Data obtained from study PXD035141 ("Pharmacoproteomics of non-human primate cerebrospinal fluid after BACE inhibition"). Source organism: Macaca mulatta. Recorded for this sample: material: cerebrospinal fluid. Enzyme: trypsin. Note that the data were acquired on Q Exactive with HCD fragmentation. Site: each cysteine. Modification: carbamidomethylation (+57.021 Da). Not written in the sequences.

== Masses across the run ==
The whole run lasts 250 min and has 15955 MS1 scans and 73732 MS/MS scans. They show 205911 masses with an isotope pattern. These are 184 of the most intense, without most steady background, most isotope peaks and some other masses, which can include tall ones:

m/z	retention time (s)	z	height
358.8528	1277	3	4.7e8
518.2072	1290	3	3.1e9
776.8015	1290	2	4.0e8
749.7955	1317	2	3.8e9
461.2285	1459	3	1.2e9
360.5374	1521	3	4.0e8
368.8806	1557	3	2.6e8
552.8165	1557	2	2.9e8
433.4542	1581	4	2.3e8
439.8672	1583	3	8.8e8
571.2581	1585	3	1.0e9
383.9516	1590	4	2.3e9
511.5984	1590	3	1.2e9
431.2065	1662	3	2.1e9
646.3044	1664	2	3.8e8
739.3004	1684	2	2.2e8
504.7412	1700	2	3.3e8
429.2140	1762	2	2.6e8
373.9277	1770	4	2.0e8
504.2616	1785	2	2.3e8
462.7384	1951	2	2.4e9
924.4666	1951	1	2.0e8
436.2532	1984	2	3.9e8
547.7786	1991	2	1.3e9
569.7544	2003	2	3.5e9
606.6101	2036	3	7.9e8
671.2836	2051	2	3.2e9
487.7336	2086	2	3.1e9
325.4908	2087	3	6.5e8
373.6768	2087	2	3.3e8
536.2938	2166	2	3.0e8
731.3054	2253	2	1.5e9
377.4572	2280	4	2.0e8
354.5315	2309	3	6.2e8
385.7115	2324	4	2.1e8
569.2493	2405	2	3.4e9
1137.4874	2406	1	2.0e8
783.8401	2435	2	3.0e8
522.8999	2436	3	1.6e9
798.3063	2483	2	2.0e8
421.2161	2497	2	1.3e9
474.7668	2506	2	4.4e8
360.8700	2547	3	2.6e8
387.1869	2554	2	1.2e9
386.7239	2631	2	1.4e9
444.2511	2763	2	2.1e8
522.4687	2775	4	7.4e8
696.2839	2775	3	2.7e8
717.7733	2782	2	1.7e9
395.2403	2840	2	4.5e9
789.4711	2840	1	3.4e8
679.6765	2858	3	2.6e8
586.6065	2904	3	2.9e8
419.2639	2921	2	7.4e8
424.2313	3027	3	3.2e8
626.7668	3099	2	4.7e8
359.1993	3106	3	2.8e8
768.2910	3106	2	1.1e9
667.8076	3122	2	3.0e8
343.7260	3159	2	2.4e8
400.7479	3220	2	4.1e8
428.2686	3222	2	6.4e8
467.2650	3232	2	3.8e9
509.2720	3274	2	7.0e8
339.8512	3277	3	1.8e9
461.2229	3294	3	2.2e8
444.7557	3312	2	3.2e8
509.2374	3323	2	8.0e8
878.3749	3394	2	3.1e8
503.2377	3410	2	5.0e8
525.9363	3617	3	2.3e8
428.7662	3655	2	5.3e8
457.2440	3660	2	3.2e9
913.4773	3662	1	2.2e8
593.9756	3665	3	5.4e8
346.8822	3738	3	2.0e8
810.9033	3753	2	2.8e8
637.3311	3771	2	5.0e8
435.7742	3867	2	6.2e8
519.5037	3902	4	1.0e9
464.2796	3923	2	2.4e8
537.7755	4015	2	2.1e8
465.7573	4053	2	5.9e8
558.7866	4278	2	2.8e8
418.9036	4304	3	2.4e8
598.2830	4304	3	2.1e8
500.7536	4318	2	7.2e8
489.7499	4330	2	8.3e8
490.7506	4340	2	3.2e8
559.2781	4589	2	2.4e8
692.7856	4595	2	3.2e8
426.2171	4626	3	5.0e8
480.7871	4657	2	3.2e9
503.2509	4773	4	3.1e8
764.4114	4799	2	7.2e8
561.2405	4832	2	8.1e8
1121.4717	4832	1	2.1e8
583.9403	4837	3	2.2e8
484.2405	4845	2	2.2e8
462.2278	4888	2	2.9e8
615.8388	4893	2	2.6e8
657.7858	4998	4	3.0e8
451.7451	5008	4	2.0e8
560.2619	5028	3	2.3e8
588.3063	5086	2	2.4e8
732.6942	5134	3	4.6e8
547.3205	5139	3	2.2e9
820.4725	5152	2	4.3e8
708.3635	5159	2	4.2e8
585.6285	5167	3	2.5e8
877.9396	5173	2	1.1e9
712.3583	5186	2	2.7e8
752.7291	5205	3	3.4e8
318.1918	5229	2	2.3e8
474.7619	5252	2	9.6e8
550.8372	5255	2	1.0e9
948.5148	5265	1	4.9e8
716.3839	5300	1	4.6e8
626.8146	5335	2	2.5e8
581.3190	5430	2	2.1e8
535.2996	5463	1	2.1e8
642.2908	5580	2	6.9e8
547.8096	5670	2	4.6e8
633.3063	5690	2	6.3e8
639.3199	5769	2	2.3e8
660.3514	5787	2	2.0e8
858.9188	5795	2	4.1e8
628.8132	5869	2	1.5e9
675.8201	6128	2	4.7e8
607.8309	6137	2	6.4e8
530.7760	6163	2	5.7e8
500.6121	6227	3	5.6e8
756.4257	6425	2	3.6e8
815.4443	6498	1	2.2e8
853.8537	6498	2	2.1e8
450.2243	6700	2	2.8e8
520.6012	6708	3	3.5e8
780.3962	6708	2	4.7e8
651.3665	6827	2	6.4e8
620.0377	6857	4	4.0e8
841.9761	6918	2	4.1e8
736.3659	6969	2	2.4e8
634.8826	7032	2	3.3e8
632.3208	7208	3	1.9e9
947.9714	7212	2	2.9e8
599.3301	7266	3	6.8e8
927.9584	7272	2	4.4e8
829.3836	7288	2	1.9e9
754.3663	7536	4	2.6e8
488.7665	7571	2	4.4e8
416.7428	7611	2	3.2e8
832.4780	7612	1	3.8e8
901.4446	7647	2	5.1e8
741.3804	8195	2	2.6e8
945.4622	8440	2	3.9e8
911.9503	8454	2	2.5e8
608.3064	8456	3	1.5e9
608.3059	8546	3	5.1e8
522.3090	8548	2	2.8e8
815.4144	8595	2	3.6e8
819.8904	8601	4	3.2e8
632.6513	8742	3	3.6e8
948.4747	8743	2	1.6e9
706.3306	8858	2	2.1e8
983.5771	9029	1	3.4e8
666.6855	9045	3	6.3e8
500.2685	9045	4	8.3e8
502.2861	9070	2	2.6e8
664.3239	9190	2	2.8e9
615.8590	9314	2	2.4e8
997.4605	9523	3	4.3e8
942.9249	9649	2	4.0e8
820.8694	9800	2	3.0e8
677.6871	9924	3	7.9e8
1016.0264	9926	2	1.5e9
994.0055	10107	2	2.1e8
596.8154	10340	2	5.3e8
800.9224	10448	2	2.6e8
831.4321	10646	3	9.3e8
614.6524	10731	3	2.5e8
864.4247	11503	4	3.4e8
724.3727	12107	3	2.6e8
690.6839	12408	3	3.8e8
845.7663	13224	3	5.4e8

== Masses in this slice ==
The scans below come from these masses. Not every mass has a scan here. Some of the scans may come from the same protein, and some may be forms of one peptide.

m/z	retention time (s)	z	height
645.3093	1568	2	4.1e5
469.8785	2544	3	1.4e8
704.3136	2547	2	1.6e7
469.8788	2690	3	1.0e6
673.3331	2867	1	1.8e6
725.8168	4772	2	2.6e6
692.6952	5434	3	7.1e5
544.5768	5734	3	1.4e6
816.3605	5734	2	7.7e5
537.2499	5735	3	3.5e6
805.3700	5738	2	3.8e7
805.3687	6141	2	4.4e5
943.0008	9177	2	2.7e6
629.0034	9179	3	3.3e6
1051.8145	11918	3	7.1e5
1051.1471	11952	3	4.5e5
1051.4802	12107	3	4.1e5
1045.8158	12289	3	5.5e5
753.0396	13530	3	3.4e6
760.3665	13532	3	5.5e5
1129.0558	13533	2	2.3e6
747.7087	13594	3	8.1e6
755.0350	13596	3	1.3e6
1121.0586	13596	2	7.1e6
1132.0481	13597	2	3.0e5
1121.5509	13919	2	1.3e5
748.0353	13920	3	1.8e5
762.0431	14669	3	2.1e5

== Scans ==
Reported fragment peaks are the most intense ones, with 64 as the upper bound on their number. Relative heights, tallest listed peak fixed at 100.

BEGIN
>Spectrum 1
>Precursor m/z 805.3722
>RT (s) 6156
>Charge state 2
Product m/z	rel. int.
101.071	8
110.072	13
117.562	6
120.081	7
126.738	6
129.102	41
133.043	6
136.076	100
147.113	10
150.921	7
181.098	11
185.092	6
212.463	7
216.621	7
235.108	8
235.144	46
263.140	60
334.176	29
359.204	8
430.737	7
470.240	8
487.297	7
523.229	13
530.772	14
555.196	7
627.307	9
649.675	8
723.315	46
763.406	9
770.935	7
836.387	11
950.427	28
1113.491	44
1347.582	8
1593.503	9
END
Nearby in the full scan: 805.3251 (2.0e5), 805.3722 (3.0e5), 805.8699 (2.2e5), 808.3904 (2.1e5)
Plausible peptides:
#1 VYAYYNLAESCTR (confidence 99%)
Peak labels: 133.043 = imm(C(cam)), 136.076 = imm(Y), 235.108 = YA internal, 235.144 = a2+, 263.140 = b2+, 334.176 = b3+, 523.229 = y4+, 723.315 = y6+, 836.387 = y7+, 950.427 = y8+, 1113.491 = y9+, 1347.582 = y11+

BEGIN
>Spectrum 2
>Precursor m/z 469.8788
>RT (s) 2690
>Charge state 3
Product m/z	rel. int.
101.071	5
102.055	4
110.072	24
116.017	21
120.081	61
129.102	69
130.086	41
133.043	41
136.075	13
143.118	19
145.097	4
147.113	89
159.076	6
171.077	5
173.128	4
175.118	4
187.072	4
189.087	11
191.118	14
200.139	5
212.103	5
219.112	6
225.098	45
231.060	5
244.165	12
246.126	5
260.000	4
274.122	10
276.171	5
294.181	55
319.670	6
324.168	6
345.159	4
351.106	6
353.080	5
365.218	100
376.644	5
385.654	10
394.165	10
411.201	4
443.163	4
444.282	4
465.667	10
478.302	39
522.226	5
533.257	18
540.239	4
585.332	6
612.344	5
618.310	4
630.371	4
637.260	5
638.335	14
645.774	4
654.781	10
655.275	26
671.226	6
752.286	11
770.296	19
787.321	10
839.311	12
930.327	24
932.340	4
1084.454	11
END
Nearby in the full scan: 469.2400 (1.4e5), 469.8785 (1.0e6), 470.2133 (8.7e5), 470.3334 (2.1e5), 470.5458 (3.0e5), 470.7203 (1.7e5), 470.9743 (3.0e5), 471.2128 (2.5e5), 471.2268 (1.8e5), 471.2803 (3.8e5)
Plausible peptides:
#1 VSHSEDDCIAFK (confidence 99%)
Peak labels: 102.055 = imm(E), 110.072 = imm(H), 120.081 = imm(F), 129.102 = y1-H2O+, 130.086 = y1-NH3+, 133.043 = imm(C(cam)), 147.113 = y1+, 191.118 = AF-CO internal, 219.112 = AF internal, 225.098 = SH internal, 231.060 = DD internal, 246.126 = CI-CO internal, 274.122 = CI internal, 276.171 = y2-H2O+, 294.181 = y2+, 319.670 = y5++, 324.168 = b3+, 345.159 = CIA internal, 365.218 = y3+, 376.644 = b7-H2O++, 385.654 = b7++, 411.201 = b4+, 465.667 = b8++, 478.302 = y4+, 522.226 = b5-H2O+, 540.239 = b5+, 637.260 = b6-H2O+, 638.335 = y5+, 645.774 = y11-H2O++, 654.781 = y11++, 655.275 = b6+, 752.286 = b7-H2O+, 770.296 = b7+, 930.327 = b8+, 1084.454 = y9+

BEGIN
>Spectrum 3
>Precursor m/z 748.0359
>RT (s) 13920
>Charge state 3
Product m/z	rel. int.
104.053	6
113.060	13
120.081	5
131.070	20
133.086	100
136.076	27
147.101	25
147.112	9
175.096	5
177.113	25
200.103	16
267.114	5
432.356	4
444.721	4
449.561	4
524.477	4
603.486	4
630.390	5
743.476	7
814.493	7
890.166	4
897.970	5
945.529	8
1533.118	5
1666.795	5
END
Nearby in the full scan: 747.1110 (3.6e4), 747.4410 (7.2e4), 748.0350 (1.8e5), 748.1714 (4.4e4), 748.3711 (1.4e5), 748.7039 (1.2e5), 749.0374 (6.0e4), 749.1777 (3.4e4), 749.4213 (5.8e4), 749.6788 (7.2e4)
Plausible peptides:
#1 AQLSN[+0.9840]DFDEYIMAIEQIIK (confidence 85%)
#2 none of these (confidence 15%)
Peak labels: 104.053 = imm(M), 120.081 = imm(F), 136.076 = imm(Y), 147.112 = y1+, 200.103 = b2+, 630.390 = y5+, 743.476 = y6+, 814.493 = y7+, 945.529 = y8+

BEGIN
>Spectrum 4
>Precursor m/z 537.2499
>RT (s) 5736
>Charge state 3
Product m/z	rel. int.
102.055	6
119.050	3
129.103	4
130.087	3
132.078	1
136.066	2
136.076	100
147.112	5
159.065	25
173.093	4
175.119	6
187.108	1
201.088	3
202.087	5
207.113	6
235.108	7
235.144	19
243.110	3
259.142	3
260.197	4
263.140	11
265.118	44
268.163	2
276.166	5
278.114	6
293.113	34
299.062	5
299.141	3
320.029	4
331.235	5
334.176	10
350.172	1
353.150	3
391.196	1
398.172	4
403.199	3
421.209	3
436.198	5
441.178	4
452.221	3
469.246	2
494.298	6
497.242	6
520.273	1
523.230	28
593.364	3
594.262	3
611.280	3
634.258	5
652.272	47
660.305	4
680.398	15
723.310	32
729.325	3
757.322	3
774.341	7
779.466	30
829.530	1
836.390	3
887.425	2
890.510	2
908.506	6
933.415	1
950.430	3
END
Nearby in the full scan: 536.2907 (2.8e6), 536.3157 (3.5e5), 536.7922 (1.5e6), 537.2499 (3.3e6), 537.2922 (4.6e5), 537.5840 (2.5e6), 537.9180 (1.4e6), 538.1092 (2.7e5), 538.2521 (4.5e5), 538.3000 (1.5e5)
The same neutral mass as scan 1, at another charge, but 7 min earlier. Recurring here: scan 1's b2+, b3+, y4+, y6+, y7+ and y8+.
Plausible peptides:
#1 VYAYYNLAESCTR (confidence 99%)
Peak labels: 102.055 = imm(E), 136.076 = imm(Y), 173.093 = AE-CO internal, 175.119 = y1+, 201.088 = AE internal, 207.113 = YA-CO internal, 235.108 = YA internal, 235.144 = a2+, 259.142 = y2-NH3+, 263.140 = b2+, 276.166 = y2+, 278.114 = YN internal, 334.176 = b3+, 353.150 = y6-H2O++, 391.196 = YNL internal, 398.172 = YAY internal, 436.198 = y3+, 441.178 = YYN internal, 469.246 = a4+, 497.242 = b4+, 523.230 = y4+, 634.258 = y5-H2O+, 652.272 = y5+, 660.305 = b5+, 723.310 = y6+, 757.322 = b6-NH3+, 774.341 = b6+, 836.390 = y7+, 887.425 = b7+, 933.415 = y8-NH3+, 950.430 = y8+
Likely interfering peptide: YEVSVYALK (2+), giving 147.112 = y1+, 260.197 = y2+, 293.113 = b2+, 331.235 = y3+, 494.298 = y4+, 593.364 = y5+, 680.398 = y6+, 779.466 = y7+, 908.506 = y8+

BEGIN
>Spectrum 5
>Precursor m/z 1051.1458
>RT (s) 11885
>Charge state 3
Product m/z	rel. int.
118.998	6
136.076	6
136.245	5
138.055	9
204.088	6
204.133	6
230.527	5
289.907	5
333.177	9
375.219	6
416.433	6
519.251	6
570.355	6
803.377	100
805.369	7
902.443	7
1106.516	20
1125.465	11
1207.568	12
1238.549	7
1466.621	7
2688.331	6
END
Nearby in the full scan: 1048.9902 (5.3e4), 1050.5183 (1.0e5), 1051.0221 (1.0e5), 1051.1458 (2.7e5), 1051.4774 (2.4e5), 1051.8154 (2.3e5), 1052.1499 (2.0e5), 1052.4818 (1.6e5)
Plausible peptides:
#1 YRGDQDATMSILDISM[+15.9949]MTGFVPDTDDLK (confidence 55%)
#2 YRGDQDATMSILDISMM[+15.9949]TGFVPDTDDLK (confidence 30%)
#3 none of these (confidence 15%)
Peak labels, assuming the first: 136.076 = imm(Y), 375.219 = y3+, 803.377 = y7+, 902.443 = y8+, 1106.516 = y10+, 1125.465 = b10+, 1207.568 = y11+, 1238.549 = b11+

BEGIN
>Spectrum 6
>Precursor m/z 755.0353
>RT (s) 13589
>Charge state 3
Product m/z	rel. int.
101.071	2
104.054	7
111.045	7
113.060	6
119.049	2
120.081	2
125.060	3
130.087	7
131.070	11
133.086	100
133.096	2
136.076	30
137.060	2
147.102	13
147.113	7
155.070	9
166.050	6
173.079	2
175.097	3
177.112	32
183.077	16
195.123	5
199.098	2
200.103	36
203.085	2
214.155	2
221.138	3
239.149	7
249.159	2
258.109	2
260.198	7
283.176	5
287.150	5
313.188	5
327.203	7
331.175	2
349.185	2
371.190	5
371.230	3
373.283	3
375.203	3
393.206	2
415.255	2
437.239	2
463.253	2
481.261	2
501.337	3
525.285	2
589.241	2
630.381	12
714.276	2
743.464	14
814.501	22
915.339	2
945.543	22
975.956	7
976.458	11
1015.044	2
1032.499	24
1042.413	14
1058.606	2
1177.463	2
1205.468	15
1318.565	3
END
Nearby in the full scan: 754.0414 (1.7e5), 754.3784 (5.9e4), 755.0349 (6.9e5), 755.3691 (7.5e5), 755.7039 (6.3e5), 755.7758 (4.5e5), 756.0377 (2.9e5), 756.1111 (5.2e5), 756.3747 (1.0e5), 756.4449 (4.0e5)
Compared with scan 3, the neutral mass is about 21.00 Da heavier. Shared peaks include that scan's b2+, y1+, y5+, y6+, y7+ and y8+.
Plausible peptides:
#1 AQLSNDFDEYIMAIEQIIK with a sodium ion in place of a proton (+21.982 Da) (unlocalised) (confidence 90%)
Peak labels: 101.071 = imm(Q), 104.054 = imm(M), 120.081 = imm(F), 130.087 = y1-NH3+, 136.076 = imm(Y), 147.113 = y1+, 183.077 = b2-NH3+, 200.103 = b2+, 203.085 = MA internal, 258.109 = EQ internal, 260.198 = y2+, 313.188 = b3+, 371.190 = IEQ internal, 373.283 = y3+, 501.337 = y4+, 630.381 = y5+, 743.464 = y6+, 814.501 = y7+, 945.543 = y8+, 975.956 = y16++, 976.458 = y16++ 13C, 1032.499 = y17++, 1042.413 = b9+, 1205.468 = b10+, 1318.565 = b11+

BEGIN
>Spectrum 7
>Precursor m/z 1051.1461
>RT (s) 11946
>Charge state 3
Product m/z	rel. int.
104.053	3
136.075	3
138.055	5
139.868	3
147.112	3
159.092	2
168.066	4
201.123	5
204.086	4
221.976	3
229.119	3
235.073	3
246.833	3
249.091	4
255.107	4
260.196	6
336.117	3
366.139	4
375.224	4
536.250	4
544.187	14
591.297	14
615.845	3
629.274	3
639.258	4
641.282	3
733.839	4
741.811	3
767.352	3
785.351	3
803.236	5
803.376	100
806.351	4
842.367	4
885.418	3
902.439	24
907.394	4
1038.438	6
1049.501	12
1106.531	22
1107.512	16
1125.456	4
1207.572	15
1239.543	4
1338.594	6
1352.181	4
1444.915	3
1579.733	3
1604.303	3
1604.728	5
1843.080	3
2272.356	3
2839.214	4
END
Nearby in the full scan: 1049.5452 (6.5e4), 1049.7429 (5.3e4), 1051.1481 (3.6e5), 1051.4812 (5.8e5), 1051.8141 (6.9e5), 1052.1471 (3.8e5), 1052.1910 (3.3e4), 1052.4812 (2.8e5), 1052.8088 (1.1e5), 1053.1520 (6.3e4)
Plausible peptides:
#1 YRGDQDATMSILDISM[+15.9949]MTGFVPDTDDLK (confidence 65%)
#2 YRGDQDATMSILDISMM[+15.9949]TGFVPDTDDLK (confidence 35%)
Peak labels, assuming the first: 104.053 = imm(M), 136.075 = imm(Y), 147.112 = y1+, 201.123 = SI internal, 229.119 = LD internal, 235.073 = SM[+15.9949] internal, 260.196 = y2+, 375.224 = y3+, 544.187 = PDTDD internal, 591.297 = y5+, 733.839 = b13++, 803.376 = y7+, 806.351 = b7+, 885.418 = y8-NH3+, 902.439 = y8+, 907.394 = b8+, 1038.438 = b9+, 1049.501 = y9+, 1106.531 = y10+, 1125.456 = b10+, 1207.572 = y11+, 1579.733 = b14+

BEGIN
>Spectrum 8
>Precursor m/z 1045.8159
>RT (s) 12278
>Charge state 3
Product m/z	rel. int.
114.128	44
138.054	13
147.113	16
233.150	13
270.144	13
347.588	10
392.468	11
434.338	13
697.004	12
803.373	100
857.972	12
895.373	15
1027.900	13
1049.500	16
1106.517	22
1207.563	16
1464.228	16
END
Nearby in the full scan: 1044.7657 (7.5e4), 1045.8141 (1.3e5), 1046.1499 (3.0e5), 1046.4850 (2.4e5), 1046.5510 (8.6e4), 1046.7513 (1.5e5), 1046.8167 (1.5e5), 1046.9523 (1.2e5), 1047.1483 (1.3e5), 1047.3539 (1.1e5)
Plausible peptides:
#1 YRGDQDATMSILDISMMTGFVPDTDDLK (confidence 60%)
#2 none of these (confidence 40%)
Peak labels: 147.113 = y1+, 803.373 = y7+, 1049.500 = y9+, 1106.517 = y10+, 1207.563 = y11+

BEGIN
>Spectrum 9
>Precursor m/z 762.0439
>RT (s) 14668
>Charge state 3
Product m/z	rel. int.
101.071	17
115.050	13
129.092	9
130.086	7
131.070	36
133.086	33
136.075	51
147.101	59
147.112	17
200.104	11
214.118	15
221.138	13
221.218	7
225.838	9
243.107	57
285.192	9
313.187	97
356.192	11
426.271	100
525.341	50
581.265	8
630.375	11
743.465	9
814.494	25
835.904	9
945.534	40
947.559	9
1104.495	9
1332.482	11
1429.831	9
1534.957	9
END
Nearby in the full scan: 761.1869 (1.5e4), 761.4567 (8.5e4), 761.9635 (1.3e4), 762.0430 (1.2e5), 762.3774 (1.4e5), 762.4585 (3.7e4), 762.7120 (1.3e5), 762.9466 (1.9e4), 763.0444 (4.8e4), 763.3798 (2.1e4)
Plausible peptides:
#1 [+43.0058]-AQLSNDFDEYIMAIEQIIK (confidence 40%)
#2 none of these (confidence 60%)
Peak labels: 101.071 = imm(Q), 115.050 = b1+, 130.086 = y1-NH3+, 136.075 = imm(Y), 147.112 = y1+, 243.107 = b2+, 356.192 = b3+, 630.375 = y5+, 743.465 = y6+, 814.494 = y7+, 945.534 = y8+

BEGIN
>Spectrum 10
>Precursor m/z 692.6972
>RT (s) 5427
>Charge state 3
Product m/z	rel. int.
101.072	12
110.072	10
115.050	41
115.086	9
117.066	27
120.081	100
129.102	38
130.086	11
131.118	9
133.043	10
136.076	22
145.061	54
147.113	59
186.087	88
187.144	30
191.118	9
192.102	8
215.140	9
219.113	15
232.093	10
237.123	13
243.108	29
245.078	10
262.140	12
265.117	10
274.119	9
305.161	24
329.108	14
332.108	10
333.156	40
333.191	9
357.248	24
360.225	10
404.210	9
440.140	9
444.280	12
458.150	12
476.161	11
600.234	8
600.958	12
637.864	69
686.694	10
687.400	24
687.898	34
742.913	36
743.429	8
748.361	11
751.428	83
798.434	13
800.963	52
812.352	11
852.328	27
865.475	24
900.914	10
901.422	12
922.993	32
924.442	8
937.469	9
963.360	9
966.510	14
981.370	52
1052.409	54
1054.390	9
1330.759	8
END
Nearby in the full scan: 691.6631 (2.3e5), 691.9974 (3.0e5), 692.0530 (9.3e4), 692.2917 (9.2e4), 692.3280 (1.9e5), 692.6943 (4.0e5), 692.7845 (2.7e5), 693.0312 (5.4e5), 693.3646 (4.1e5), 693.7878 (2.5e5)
Plausible peptides:
#1 SGSDEVQVGQQRTFISPIK (confidence 99%)
Peak labels: 101.072 = imm(Q), 117.066 = a2+, 120.081 = imm(F), 129.102 = y1-H2O+, 130.086 = y1-NH3+, 145.061 = b2+, 147.113 = y1+, 186.087 = GQ internal, 232.093 = b3+, 245.078 = DE internal, 329.108 = b4-H2O+, 332.108 = SDE internal, 357.248 = y3+, 444.280 = y4+, 458.150 = b5-H2O+, 476.161 = b5+, 637.864 = y11++, 686.694 = precursor-H2O+++, 687.400 = y12++, 687.898 = y12++ 13C, 742.913 = y13-NH3++, 751.428 = y13++, 800.963 = y14++, 865.475 = y15++, 922.993 = y16++, 966.510 = y17++

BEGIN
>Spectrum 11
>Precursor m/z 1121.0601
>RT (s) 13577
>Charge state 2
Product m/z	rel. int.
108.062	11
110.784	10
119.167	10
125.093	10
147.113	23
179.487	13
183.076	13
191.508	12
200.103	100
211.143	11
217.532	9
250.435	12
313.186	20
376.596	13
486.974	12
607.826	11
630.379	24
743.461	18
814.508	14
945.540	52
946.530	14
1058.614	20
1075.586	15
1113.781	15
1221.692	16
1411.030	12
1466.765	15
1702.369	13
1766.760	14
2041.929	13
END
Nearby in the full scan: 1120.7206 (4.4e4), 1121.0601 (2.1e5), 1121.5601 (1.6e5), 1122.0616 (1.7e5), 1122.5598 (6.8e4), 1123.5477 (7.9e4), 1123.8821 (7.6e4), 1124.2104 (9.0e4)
Compared with scan 3, the neutral mass is about 0.98 Da lighter. Recurring here: scan 3's b2+, y1+, y5+, y6+, y7+ and y8+.
Plausible peptides:
#1 AQLSNDFDEYIMAIEQIIK (confidence 99%)
Peak labels: 147.113 = y1+, 183.076 = b2-NH3+, 200.103 = b2+, 313.186 = b3+, 630.379 = y5+, 743.461 = y6+, 814.508 = y7+, 945.540 = y8+, 1058.614 = y9+, 1221.692 = y10+

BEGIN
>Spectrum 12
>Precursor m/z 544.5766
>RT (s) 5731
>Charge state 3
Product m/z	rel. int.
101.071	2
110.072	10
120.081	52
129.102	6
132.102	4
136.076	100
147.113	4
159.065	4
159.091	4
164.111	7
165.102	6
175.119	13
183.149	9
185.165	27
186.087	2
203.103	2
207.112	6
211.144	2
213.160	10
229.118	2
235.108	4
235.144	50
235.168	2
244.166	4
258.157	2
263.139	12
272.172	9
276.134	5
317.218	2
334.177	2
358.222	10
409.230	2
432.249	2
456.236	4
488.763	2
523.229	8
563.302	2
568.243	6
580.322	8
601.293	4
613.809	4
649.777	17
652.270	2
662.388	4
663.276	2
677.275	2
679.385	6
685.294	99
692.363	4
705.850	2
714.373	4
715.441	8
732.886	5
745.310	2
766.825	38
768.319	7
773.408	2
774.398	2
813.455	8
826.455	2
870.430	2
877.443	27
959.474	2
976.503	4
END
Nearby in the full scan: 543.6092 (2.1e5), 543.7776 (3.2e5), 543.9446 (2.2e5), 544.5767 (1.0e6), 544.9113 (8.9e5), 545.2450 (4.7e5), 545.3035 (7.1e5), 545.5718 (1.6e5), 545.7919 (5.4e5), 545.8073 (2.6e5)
Relative to scan 1, the neutral mass is about 21.98 Da heavier. Recurring here: scan 1's b2+, b3+ and y4+.
Plausible peptides:
#1 VYAYYNLAESCTR + a sodium ion in place of a proton (+21.982 Da) (site open) (confidence 90%)
Peak labels: 136.076 = imm(Y), 175.119 = y1+, 207.112 = YA-CO internal, 235.108 = YA internal, 235.144 = a2+, 258.157 = y2-H2O+, 263.139 = b2+, 334.177 = b3+, 523.229 = y4+, 568.243 = y9++, 649.777 = y10++, 685.294 = y11++, 766.825 = y12++

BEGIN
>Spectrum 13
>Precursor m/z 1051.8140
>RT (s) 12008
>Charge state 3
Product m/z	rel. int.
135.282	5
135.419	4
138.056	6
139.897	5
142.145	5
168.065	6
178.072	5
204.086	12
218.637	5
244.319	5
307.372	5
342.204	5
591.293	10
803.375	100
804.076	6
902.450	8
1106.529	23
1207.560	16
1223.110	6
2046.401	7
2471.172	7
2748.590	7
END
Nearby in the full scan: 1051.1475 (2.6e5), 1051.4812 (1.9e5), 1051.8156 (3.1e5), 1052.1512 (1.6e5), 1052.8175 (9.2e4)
Plausible peptides:
#1 YRGDQDATM[+15.9949]SILDISMMTGFVPDTDDLK at M+2 (confidence 30%)
#2 YRGDQDATMSILDISM[+15.9949]MTGFVPDTDDLK at M+2 (confidence 15%)
#3 YRGDQDATMSILDISMM[+15.9949]TGFVPDTDDLK at M+2 (confidence 10%)
#4 none of these (confidence 45%)
Peak labels, assuming the first: 591.293 = y5+, 803.375 = y7+, 902.450 = y8+, 1106.529 = y10+, 1207.560 = y11+

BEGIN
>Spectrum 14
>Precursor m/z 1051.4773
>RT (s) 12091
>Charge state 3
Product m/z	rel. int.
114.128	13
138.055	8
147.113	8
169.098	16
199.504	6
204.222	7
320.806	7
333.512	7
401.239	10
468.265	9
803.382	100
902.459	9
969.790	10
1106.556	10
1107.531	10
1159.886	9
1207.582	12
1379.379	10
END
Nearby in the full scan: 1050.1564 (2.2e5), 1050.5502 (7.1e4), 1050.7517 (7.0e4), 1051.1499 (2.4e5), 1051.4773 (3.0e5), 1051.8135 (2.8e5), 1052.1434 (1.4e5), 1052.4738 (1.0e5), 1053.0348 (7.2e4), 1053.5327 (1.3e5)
Plausible peptides:
#1 YRGDQDATM[+15.9949]SILDISMMTGFVPDTDDLK at M+1 (confidence 25%)
#2 YRGDQDATMSILDISM[+15.9949]MTGFVPDTDDLK at M+1 (confidence 15%)
#3 YRGDQDATMSILDISMM[+15.9949]TGFVPDTDDLK at M+1 (confidence 10%)
#4 YRGDQ[+0.9840]DATM[+15.9949]SILDISMMTGFVPDTDDLK (confidence 10%)
#5 none of these (confidence 40%)
Peak labels, assuming the first: 147.113 = y1+, 803.382 = y7+, 902.459 = y8+, 1106.556 = y10+, 1207.582 = y11+

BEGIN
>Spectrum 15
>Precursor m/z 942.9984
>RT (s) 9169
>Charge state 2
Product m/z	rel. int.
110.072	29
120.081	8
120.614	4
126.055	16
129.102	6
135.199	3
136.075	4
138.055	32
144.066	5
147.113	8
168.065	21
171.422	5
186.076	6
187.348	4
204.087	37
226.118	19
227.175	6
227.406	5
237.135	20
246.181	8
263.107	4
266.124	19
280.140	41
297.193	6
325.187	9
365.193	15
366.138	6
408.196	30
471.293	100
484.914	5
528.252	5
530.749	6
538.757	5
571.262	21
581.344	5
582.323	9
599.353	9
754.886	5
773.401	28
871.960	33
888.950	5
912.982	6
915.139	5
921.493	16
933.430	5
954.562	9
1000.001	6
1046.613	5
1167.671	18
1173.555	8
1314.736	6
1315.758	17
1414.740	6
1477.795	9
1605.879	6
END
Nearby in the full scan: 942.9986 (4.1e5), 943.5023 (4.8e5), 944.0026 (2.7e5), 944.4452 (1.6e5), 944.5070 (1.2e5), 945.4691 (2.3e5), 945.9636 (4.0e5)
Plausible peptides:
#1 [+43.0058]-VHQYFNVELIQPGAVK (confidence 85%)
#2 none of these (confidence 15%)
Peak labels: 110.072 = imm(H), 120.081 = imm(F), 129.102 = y1-H2O+, 136.075 = imm(Y), 147.113 = y1+, 226.118 = QP internal, 227.175 = LI internal, 246.181 = y2+, 266.124 = HQ internal, 280.140 = b2+, 325.187 = PGAV internal, 408.196 = b3+, 471.293 = y5+, 530.749 = b8++, 571.262 = b4+, 582.323 = y6-NH3+, 599.353 = y6+, 871.960 = y15++, 954.562 = y9+, 1167.671 = y11+, 1173.555 = b9+, 1314.736 = y12+, 1477.795 = y13+, 1605.879 = y14+

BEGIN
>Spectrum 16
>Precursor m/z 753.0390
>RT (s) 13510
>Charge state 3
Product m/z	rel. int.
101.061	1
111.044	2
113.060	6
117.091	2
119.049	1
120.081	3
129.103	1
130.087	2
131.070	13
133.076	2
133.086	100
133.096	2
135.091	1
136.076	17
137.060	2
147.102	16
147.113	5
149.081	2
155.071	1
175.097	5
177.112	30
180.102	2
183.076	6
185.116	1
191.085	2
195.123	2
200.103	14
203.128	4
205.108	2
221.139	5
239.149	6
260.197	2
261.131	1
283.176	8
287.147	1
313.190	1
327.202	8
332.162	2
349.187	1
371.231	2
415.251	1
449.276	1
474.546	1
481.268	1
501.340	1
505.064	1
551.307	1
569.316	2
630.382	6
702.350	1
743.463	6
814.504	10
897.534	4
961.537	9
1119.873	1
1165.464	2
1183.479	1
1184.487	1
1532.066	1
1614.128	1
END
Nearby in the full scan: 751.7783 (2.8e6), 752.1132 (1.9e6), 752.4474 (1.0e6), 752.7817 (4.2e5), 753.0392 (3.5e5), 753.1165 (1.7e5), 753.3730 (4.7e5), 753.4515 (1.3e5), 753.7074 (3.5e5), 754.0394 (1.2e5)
Relative to scan 11, this peptide measures about 15.99 Da heavier. Recurring here: scan 11's b2+, b3+, y1+, y5+, y6+ and y7+. Shifted by that mass: scan 11's y8+ to 961.537.
Plausible peptides:
#1 AQLSNDFDEYIM[+15.9949]AIEQIIK (confidence 99%)
Peak labels: 120.081 = imm(F), 129.103 = y1-H2O+, 130.087 = y1-NH3+, 136.076 = imm(Y), 147.113 = y1+, 183.076 = b2-NH3+, 200.103 = b2+, 260.197 = y2+, 313.190 = b3+, 332.162 = IM[+15.9949]A internal, 449.276 = y8-CH4SO++, 481.268 = y8++, 501.340 = y4+, 630.382 = y5+, 743.463 = y6+, 814.504 = y7+, 897.534 = y8-CH4SO+, 961.537 = y8+, 1165.464 = b10-H2O+, 1183.479 = b10+, 1184.487 = b10+ 13C

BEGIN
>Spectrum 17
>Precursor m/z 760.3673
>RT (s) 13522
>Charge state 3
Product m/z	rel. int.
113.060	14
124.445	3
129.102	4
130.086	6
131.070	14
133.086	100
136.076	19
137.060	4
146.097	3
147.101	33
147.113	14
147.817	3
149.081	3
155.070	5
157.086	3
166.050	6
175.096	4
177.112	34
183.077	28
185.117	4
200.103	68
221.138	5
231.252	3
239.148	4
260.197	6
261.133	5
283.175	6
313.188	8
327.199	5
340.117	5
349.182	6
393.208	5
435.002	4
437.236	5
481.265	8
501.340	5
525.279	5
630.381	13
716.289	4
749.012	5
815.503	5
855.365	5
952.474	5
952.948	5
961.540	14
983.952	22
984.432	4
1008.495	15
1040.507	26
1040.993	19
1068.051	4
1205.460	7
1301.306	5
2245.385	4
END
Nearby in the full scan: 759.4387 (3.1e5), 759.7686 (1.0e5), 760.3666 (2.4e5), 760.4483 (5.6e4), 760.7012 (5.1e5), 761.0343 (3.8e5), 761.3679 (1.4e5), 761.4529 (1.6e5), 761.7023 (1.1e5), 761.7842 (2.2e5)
Plausible peptides:
#1 AQLSNDFDEYIM[+15.9949]AIEQIIK and a sodium ion in place of a proton (+21.982 Da), position not fixed by the fragments (confidence 40%)
#2 none of these (confidence 60%)
Peak labels: 129.102 = y1-H2O+, 130.086 = y1-NH3+, 136.076 = imm(Y), 147.113 = y1+, 183.077 = b2-NH3+, 200.103 = b2+, 260.197 = y2+, 313.188 = b3+, 501.340 = y4+, 630.381 = y5+, 961.540 = y8+, 983.952 = y16++, 1008.495 = y17-CH4SO++, 1040.507 = y17++, 1205.460 = b10+

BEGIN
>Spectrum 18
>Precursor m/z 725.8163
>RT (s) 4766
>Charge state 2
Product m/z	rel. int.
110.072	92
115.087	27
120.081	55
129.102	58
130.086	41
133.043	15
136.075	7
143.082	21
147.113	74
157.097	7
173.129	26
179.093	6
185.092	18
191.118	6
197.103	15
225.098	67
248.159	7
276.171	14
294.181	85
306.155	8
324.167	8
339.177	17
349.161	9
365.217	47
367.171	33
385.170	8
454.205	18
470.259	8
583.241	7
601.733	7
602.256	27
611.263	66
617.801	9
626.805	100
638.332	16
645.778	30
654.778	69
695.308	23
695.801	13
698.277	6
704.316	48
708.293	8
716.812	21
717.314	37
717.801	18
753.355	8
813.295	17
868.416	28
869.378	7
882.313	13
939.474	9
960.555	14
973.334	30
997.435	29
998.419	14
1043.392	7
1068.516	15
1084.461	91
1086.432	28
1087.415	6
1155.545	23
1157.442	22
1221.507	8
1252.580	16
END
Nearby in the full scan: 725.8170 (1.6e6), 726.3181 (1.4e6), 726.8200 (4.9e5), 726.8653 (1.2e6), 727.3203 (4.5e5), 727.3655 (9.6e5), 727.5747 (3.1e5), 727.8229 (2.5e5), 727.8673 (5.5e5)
Against scan 2, this peptide measures about 43.00 Da heavier. The peaks in common include scan 2's y1+, y2+, y3+, y5+, y9+ and y11++. Moved by the same mass: scan 2's b3+ to 367.171, b4+ to 454.205, b5+ to 583.241, b6+ to 698.277, b7+ to 813.295.
Plausible peptides:
#1 [+43.0058]-VSHSEDDCIAFK (confidence 80%)
#2 none of these (confidence 20%)
Peak labels: 110.072 = imm(H), 115.087 = a1+, 120.081 = imm(F), 129.102 = y1-H2O+, 130.086 = y1-NH3+, 133.043 = imm(C(cam)), 143.082 = b1+, 147.113 = y1+, 197.103 = SH-CO internal, 225.098 = SH internal, 276.171 = y2-H2O+, 294.181 = y2+, 339.177 = a3+, 349.161 = b3-H2O+, 365.217 = y3+, 367.171 = b3+, 454.205 = b4+, 583.241 = b5+, 602.256 = y10-H2O++, 611.263 = y10++, 638.332 = y5+, 645.778 = y11-H2O++, 654.778 = y11++, 698.277 = b6+, 716.812 = precursor-H2O++, 717.314 = precursor-NH3++, 753.355 = y6+, 813.295 = b7+, 973.334 = b8+, 997.435 = y8+, 1084.461 = y9+, 1086.432 = b9+, 1157.442 = b10+, 1221.507 = y10+

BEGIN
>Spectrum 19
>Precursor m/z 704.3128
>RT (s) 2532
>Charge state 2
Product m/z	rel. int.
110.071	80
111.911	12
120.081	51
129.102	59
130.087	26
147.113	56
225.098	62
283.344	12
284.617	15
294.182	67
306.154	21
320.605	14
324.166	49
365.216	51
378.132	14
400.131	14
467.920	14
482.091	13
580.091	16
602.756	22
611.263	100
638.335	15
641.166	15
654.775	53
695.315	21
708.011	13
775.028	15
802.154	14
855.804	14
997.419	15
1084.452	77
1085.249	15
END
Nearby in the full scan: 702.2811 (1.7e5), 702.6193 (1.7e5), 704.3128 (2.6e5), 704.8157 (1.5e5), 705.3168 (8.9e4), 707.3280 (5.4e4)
Same neutral mass as scan 2, at another charge, but 3 min earlier. Recurring here: scan 2's b3+, y1+, y2+, y3+, y5+, y9+ and y11++.
Plausible peptides:
#1 VSHSEDDCIAFK (confidence 99%)
Peak labels: 110.071 = imm(H), 120.081 = imm(F), 129.102 = y1-H2O+, 130.087 = y1-NH3+, 147.113 = y1+, 225.098 = SH internal, 294.182 = y2+, 306.154 = b3-H2O+, 324.166 = b3+, 365.216 = y3+, 602.756 = y10-NH3++, 611.263 = y10++, 638.335 = y5+, 654.775 = y11++, 695.315 = precursor-H2O++, 997.419 = y8+, 1084.452 = y9+

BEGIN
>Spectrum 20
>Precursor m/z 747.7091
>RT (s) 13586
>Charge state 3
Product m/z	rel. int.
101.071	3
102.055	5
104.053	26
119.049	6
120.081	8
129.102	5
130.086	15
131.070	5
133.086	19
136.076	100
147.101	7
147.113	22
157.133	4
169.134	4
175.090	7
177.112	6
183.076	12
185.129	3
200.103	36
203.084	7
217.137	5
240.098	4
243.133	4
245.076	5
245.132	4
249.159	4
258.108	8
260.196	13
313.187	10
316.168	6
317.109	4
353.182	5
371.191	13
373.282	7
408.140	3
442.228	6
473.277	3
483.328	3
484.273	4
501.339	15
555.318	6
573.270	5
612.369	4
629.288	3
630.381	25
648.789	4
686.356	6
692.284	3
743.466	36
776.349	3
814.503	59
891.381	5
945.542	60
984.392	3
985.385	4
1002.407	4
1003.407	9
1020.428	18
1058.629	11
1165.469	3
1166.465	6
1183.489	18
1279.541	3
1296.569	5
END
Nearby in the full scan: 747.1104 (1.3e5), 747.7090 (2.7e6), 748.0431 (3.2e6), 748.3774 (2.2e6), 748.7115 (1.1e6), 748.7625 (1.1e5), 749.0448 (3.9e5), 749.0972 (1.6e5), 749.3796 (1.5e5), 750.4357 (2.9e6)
The same neutral mass as scan 11, at another charge and at about the same time. Shared peaks include scan 11's b2+, b3+, y1+, y5+, y6+, y7+, y8+ and y9+.
Plausible peptides:
#1 AQLSNDFDEYIMAIEQIIK (confidence 99%)
Peak labels: 101.071 = imm(Q), 102.055 = imm(E), 104.053 = imm(M), 120.081 = imm(F), 129.102 = y1-H2O+, 130.086 = y1-NH3+, 136.076 = imm(Y), 147.113 = y1+, 157.133 = AI-CO internal, 175.090 = MA-CO internal, 183.076 = b2-NH3+, 185.129 = AI internal, 200.103 = b2+, 203.084 = MA internal, 217.137 = IM-CO internal, 240.098 = EQ-H2O internal, 243.133 = IE internal, 245.076 = DE internal, 245.132 = IM internal, 258.108 = EQ internal, 260.196 = y2+, 313.187 = b3+, 316.168 = IMA internal, 317.109 = SND internal, 353.182 = IEQ-H2O internal, 371.191 = IEQ internal, 373.282 = y3+, 408.140 = DEY internal, 442.228 = AIEQ internal, 473.277 = y8++, 483.328 = y4-H2O+, 484.273 = IEQI internal, 501.339 = y4+, 612.369 = y5-H2O+, 629.288 = b6+, 630.381 = y5+, 743.466 = y6+, 776.349 = b7+, 814.503 = y7+, 891.381 = b8+, 945.542 = y8+, 1002.407 = b9-H2O+, 1003.407 = b9-NH3+, 1020.428 = b9+, 1058.629 = y9+, 1165.469 = b10-H2O+, 1166.465 = b10-NH3+, 1183.489 = b10+, 1279.541 = b11-NH3+, 1296.569 = b11+

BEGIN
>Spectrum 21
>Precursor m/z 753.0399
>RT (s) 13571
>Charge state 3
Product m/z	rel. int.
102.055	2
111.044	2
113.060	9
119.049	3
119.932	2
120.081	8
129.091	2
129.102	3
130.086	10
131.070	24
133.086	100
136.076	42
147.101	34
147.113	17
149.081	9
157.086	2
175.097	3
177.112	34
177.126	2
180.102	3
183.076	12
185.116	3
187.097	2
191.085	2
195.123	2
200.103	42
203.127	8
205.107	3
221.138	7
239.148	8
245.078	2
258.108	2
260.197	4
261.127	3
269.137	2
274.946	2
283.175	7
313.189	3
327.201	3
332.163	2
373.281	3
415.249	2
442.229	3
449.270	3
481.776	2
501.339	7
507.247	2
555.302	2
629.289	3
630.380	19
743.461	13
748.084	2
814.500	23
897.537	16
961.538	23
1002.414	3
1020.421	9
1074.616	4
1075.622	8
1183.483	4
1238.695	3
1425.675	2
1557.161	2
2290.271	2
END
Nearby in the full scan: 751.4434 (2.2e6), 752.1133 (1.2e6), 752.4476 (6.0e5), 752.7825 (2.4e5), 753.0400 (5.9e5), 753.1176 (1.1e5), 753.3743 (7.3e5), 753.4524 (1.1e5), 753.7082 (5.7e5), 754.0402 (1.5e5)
The same precursor as scan 16. The peaks in common include scan 16's b10+, y1+, y2+, y4+, y5+, y6+, y7+ and y8+.
Plausible peptides:
#1 AQLSNDFDEYIM[+15.9949]AIEQIIK (confidence 99%)
Peak labels: 102.055 = imm(E), 120.081 = imm(F), 129.102 = y1-H2O+, 130.086 = y1-NH3+, 136.076 = imm(Y), 147.113 = y1+, 183.076 = b2-NH3+, 200.103 = b2+, 245.078 = DE internal, 258.108 = EQ internal, 260.197 = y2+, 261.127 = IM[+15.9949] internal, 313.189 = b3+, 332.163 = IM[+15.9949]A internal, 373.281 = y3+, 442.229 = AIEQ internal, 501.339 = y4+, 629.289 = b6+, 630.380 = y5+, 743.461 = y6+, 814.500 = y7+, 897.537 = y8-CH4SO+, 961.538 = y8+, 1002.414 = b9-H2O+, 1020.421 = b9+, 1074.616 = y9+, 1183.483 = b10+

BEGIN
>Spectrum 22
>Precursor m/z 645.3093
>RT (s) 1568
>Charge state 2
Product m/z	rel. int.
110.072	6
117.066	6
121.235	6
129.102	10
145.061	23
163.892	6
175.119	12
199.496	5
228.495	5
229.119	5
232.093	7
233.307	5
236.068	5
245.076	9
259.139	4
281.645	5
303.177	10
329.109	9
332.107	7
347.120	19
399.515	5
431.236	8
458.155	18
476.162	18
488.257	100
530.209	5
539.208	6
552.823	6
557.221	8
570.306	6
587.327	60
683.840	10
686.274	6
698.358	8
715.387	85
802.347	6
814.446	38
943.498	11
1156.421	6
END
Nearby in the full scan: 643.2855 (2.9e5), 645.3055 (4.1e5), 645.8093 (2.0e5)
Relative to scan 10, this peptide measures about 786.47 Da lighter. The peaks in common include that scan's b2+, b3+ and b5+.
Plausible peptides:
#1 SGSDEVQVGQQR (confidence 99%)
Peak labels: 117.066 = a2+, 145.061 = b2+, 175.119 = y1+, 229.119 = EV internal, 232.093 = b3+, 245.076 = DE internal, 303.177 = y2+, 329.109 = b4-H2O+, 332.107 = SDE internal, 347.120 = b4+, 431.236 = y3+, 458.155 = b5-H2O+, 476.162 = b5+, 488.257 = y4+, 557.221 = b6-H2O+, 587.327 = y5+, 698.358 = y6-NH3+, 715.387 = y6+, 814.446 = y7+, 943.498 = y8+

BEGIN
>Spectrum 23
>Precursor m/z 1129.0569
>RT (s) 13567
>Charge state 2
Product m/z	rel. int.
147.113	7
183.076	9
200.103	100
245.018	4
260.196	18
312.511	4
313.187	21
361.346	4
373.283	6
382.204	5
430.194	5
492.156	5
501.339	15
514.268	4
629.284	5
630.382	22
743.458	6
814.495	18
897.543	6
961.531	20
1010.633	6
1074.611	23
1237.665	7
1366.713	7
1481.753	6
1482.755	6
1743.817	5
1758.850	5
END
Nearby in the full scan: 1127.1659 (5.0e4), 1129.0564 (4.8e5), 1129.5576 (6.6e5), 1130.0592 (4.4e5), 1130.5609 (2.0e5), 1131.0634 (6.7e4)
Same neutral mass as scan 21, in a different charge state and at about the same time. The peaks in common include scan 21's y2+, y3+, y4+, y5+, y6+, y7+, y8+ and y9+.
Plausible peptides:
#1 AQLSNDFDEYIM[+15.9949]AIEQIIK (confidence 99%)
Peak labels: 147.113 = y1+, 183.076 = b2-NH3+, 200.103 = b2+, 260.196 = y2+, 313.187 = b3+, 373.283 = y3+, 382.204 = b4-H2O+, 430.194 = LSND internal, 501.339 = y4+, 514.268 = b5+, 629.284 = b6+, 630.382 = y5+, 743.458 = y6+, 814.495 = y7+, 897.543 = y8-CH4SO+, 961.531 = y8+, 1074.611 = y9+, 1237.665 = y10+, 1366.713 = y11+, 1481.753 = y12+, 1482.755 = y12+ 13C, 1743.817 = y14+

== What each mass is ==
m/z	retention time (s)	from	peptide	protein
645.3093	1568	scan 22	SGSDEVQVGQQR	Complement C3 (H9EXI6)
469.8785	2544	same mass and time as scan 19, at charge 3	VSHSEDDCIAFK	Complement C3 (H9EXI6)
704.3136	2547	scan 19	VSHSEDDCIAFK	Complement C3 (H9EXI6)
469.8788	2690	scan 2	VSHSEDDCIAFK	Complement C3 (H9EXI6)
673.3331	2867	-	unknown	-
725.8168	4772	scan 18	[+43.0058]-VSHSEDDCIAFK (uncertain)	Complement C3 (H9EXI6), if the peptide is right
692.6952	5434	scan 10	SGSDEVQVGQQRTFISPIK	Complement C3 (H9EXI6)
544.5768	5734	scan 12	VYAYYNLAESCTR with a sodium ion in place of a proton (+21.982 Da) (unlocalised)	Complement C3 (H9EXI6)
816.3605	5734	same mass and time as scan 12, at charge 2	VYAYYNLAESCTR with a sodium ion in place of a proton (+21.982 Da) (unlocalised)	Complement C3 (H9EXI6)
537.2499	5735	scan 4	VYAYYNLAESCTR	Complement C3 (H9EXI6)
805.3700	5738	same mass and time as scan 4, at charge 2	VYAYYNLAESCTR	Complement C3 (H9EXI6)
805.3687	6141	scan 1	VYAYYNLAESCTR	Complement C3 (H9EXI6)
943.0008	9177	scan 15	[+43.0058]-VHQYFNVELIQPGAVK	Complement C3 (H9EXI6)
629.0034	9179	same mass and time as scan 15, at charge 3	[+43.0058]-VHQYFNVELIQPGAVK	Complement C3 (H9EXI6)
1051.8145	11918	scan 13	YRGDQDATM[+15.9949]SILDISMMTGFVPDTDDLK at M+2 (only a guess)	Complement C3 (H9EXI6), if the peptide is right
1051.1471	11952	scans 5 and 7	YRGDQDATMSILDISM[+15.9949]MTGFVPDTDDLK (site uncertain)	Complement C3 (H9EXI6)
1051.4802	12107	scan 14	YRGDQDATM[+15.9949]SILDISMMTGFVPDTDDLK at M+1 (only a guess)	Complement C3 (H9EXI6), if the peptide is right
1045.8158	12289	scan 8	YRGDQDATMSILDISMMTGFVPDTDDLK (uncertain)	Complement C3 (H9EXI6), if the peptide is right
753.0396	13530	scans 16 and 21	AQLSNDFDEYIM[+15.9949]AIEQIIK	Complement C3 (H9EXI6)
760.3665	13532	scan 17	AQLSNDFDEYIM[+15.9949]AIEQIIK with a sodium ion in place of a proton (+21.982 Da) (unlocalised) (only a guess)	Complement C3 (H9EXI6), if the peptide is right
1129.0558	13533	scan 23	AQLSNDFDEYIM[+15.9949]AIEQIIK	Complement C3 (H9EXI6)
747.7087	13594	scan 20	AQLSNDFDEYIMAIEQIIK	Complement C3 (H9EXI6)
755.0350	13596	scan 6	AQLSNDFDEYIMAIEQIIK, carrying a sodium ion in place of a proton (+21.982 Da) at an undetermined site	Complement C3 (H9EXI6)
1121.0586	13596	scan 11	AQLSNDFDEYIMAIEQIIK	Complement C3 (H9EXI6)
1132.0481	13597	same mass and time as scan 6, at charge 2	AQLSNDFDEYIMAIEQIIK plus a sodium ion in place of a proton (+21.982 Da), site not determined	Complement C3 (H9EXI6)
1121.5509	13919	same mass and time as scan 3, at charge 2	AQLSN[+0.9840]DFDEYIMAIEQIIK	Complement C3 (H9EXI6)
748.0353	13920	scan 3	AQLSN[+0.9840]DFDEYIMAIEQIIK	Complement C3 (H9EXI6)
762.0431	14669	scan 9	[+43.0058]-AQLSNDFDEYIMAIEQIIK (only a guess)	Complement C3 (H9EXI6), if the peptide is right

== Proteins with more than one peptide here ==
- Scans 1, 2, 3, 4, 5, 6, 7, 10, 11, 12, 15, 16, 19, 20, 21, 22 and 23: 7 peptides of Complement C3 (C3, H9EXI6). These scans cover residues 1392-1419, 1451-1491 and 1552-1589 of its 1663 residues. Scans 8, 9, 13, 14, 17 and 18 may belong here too.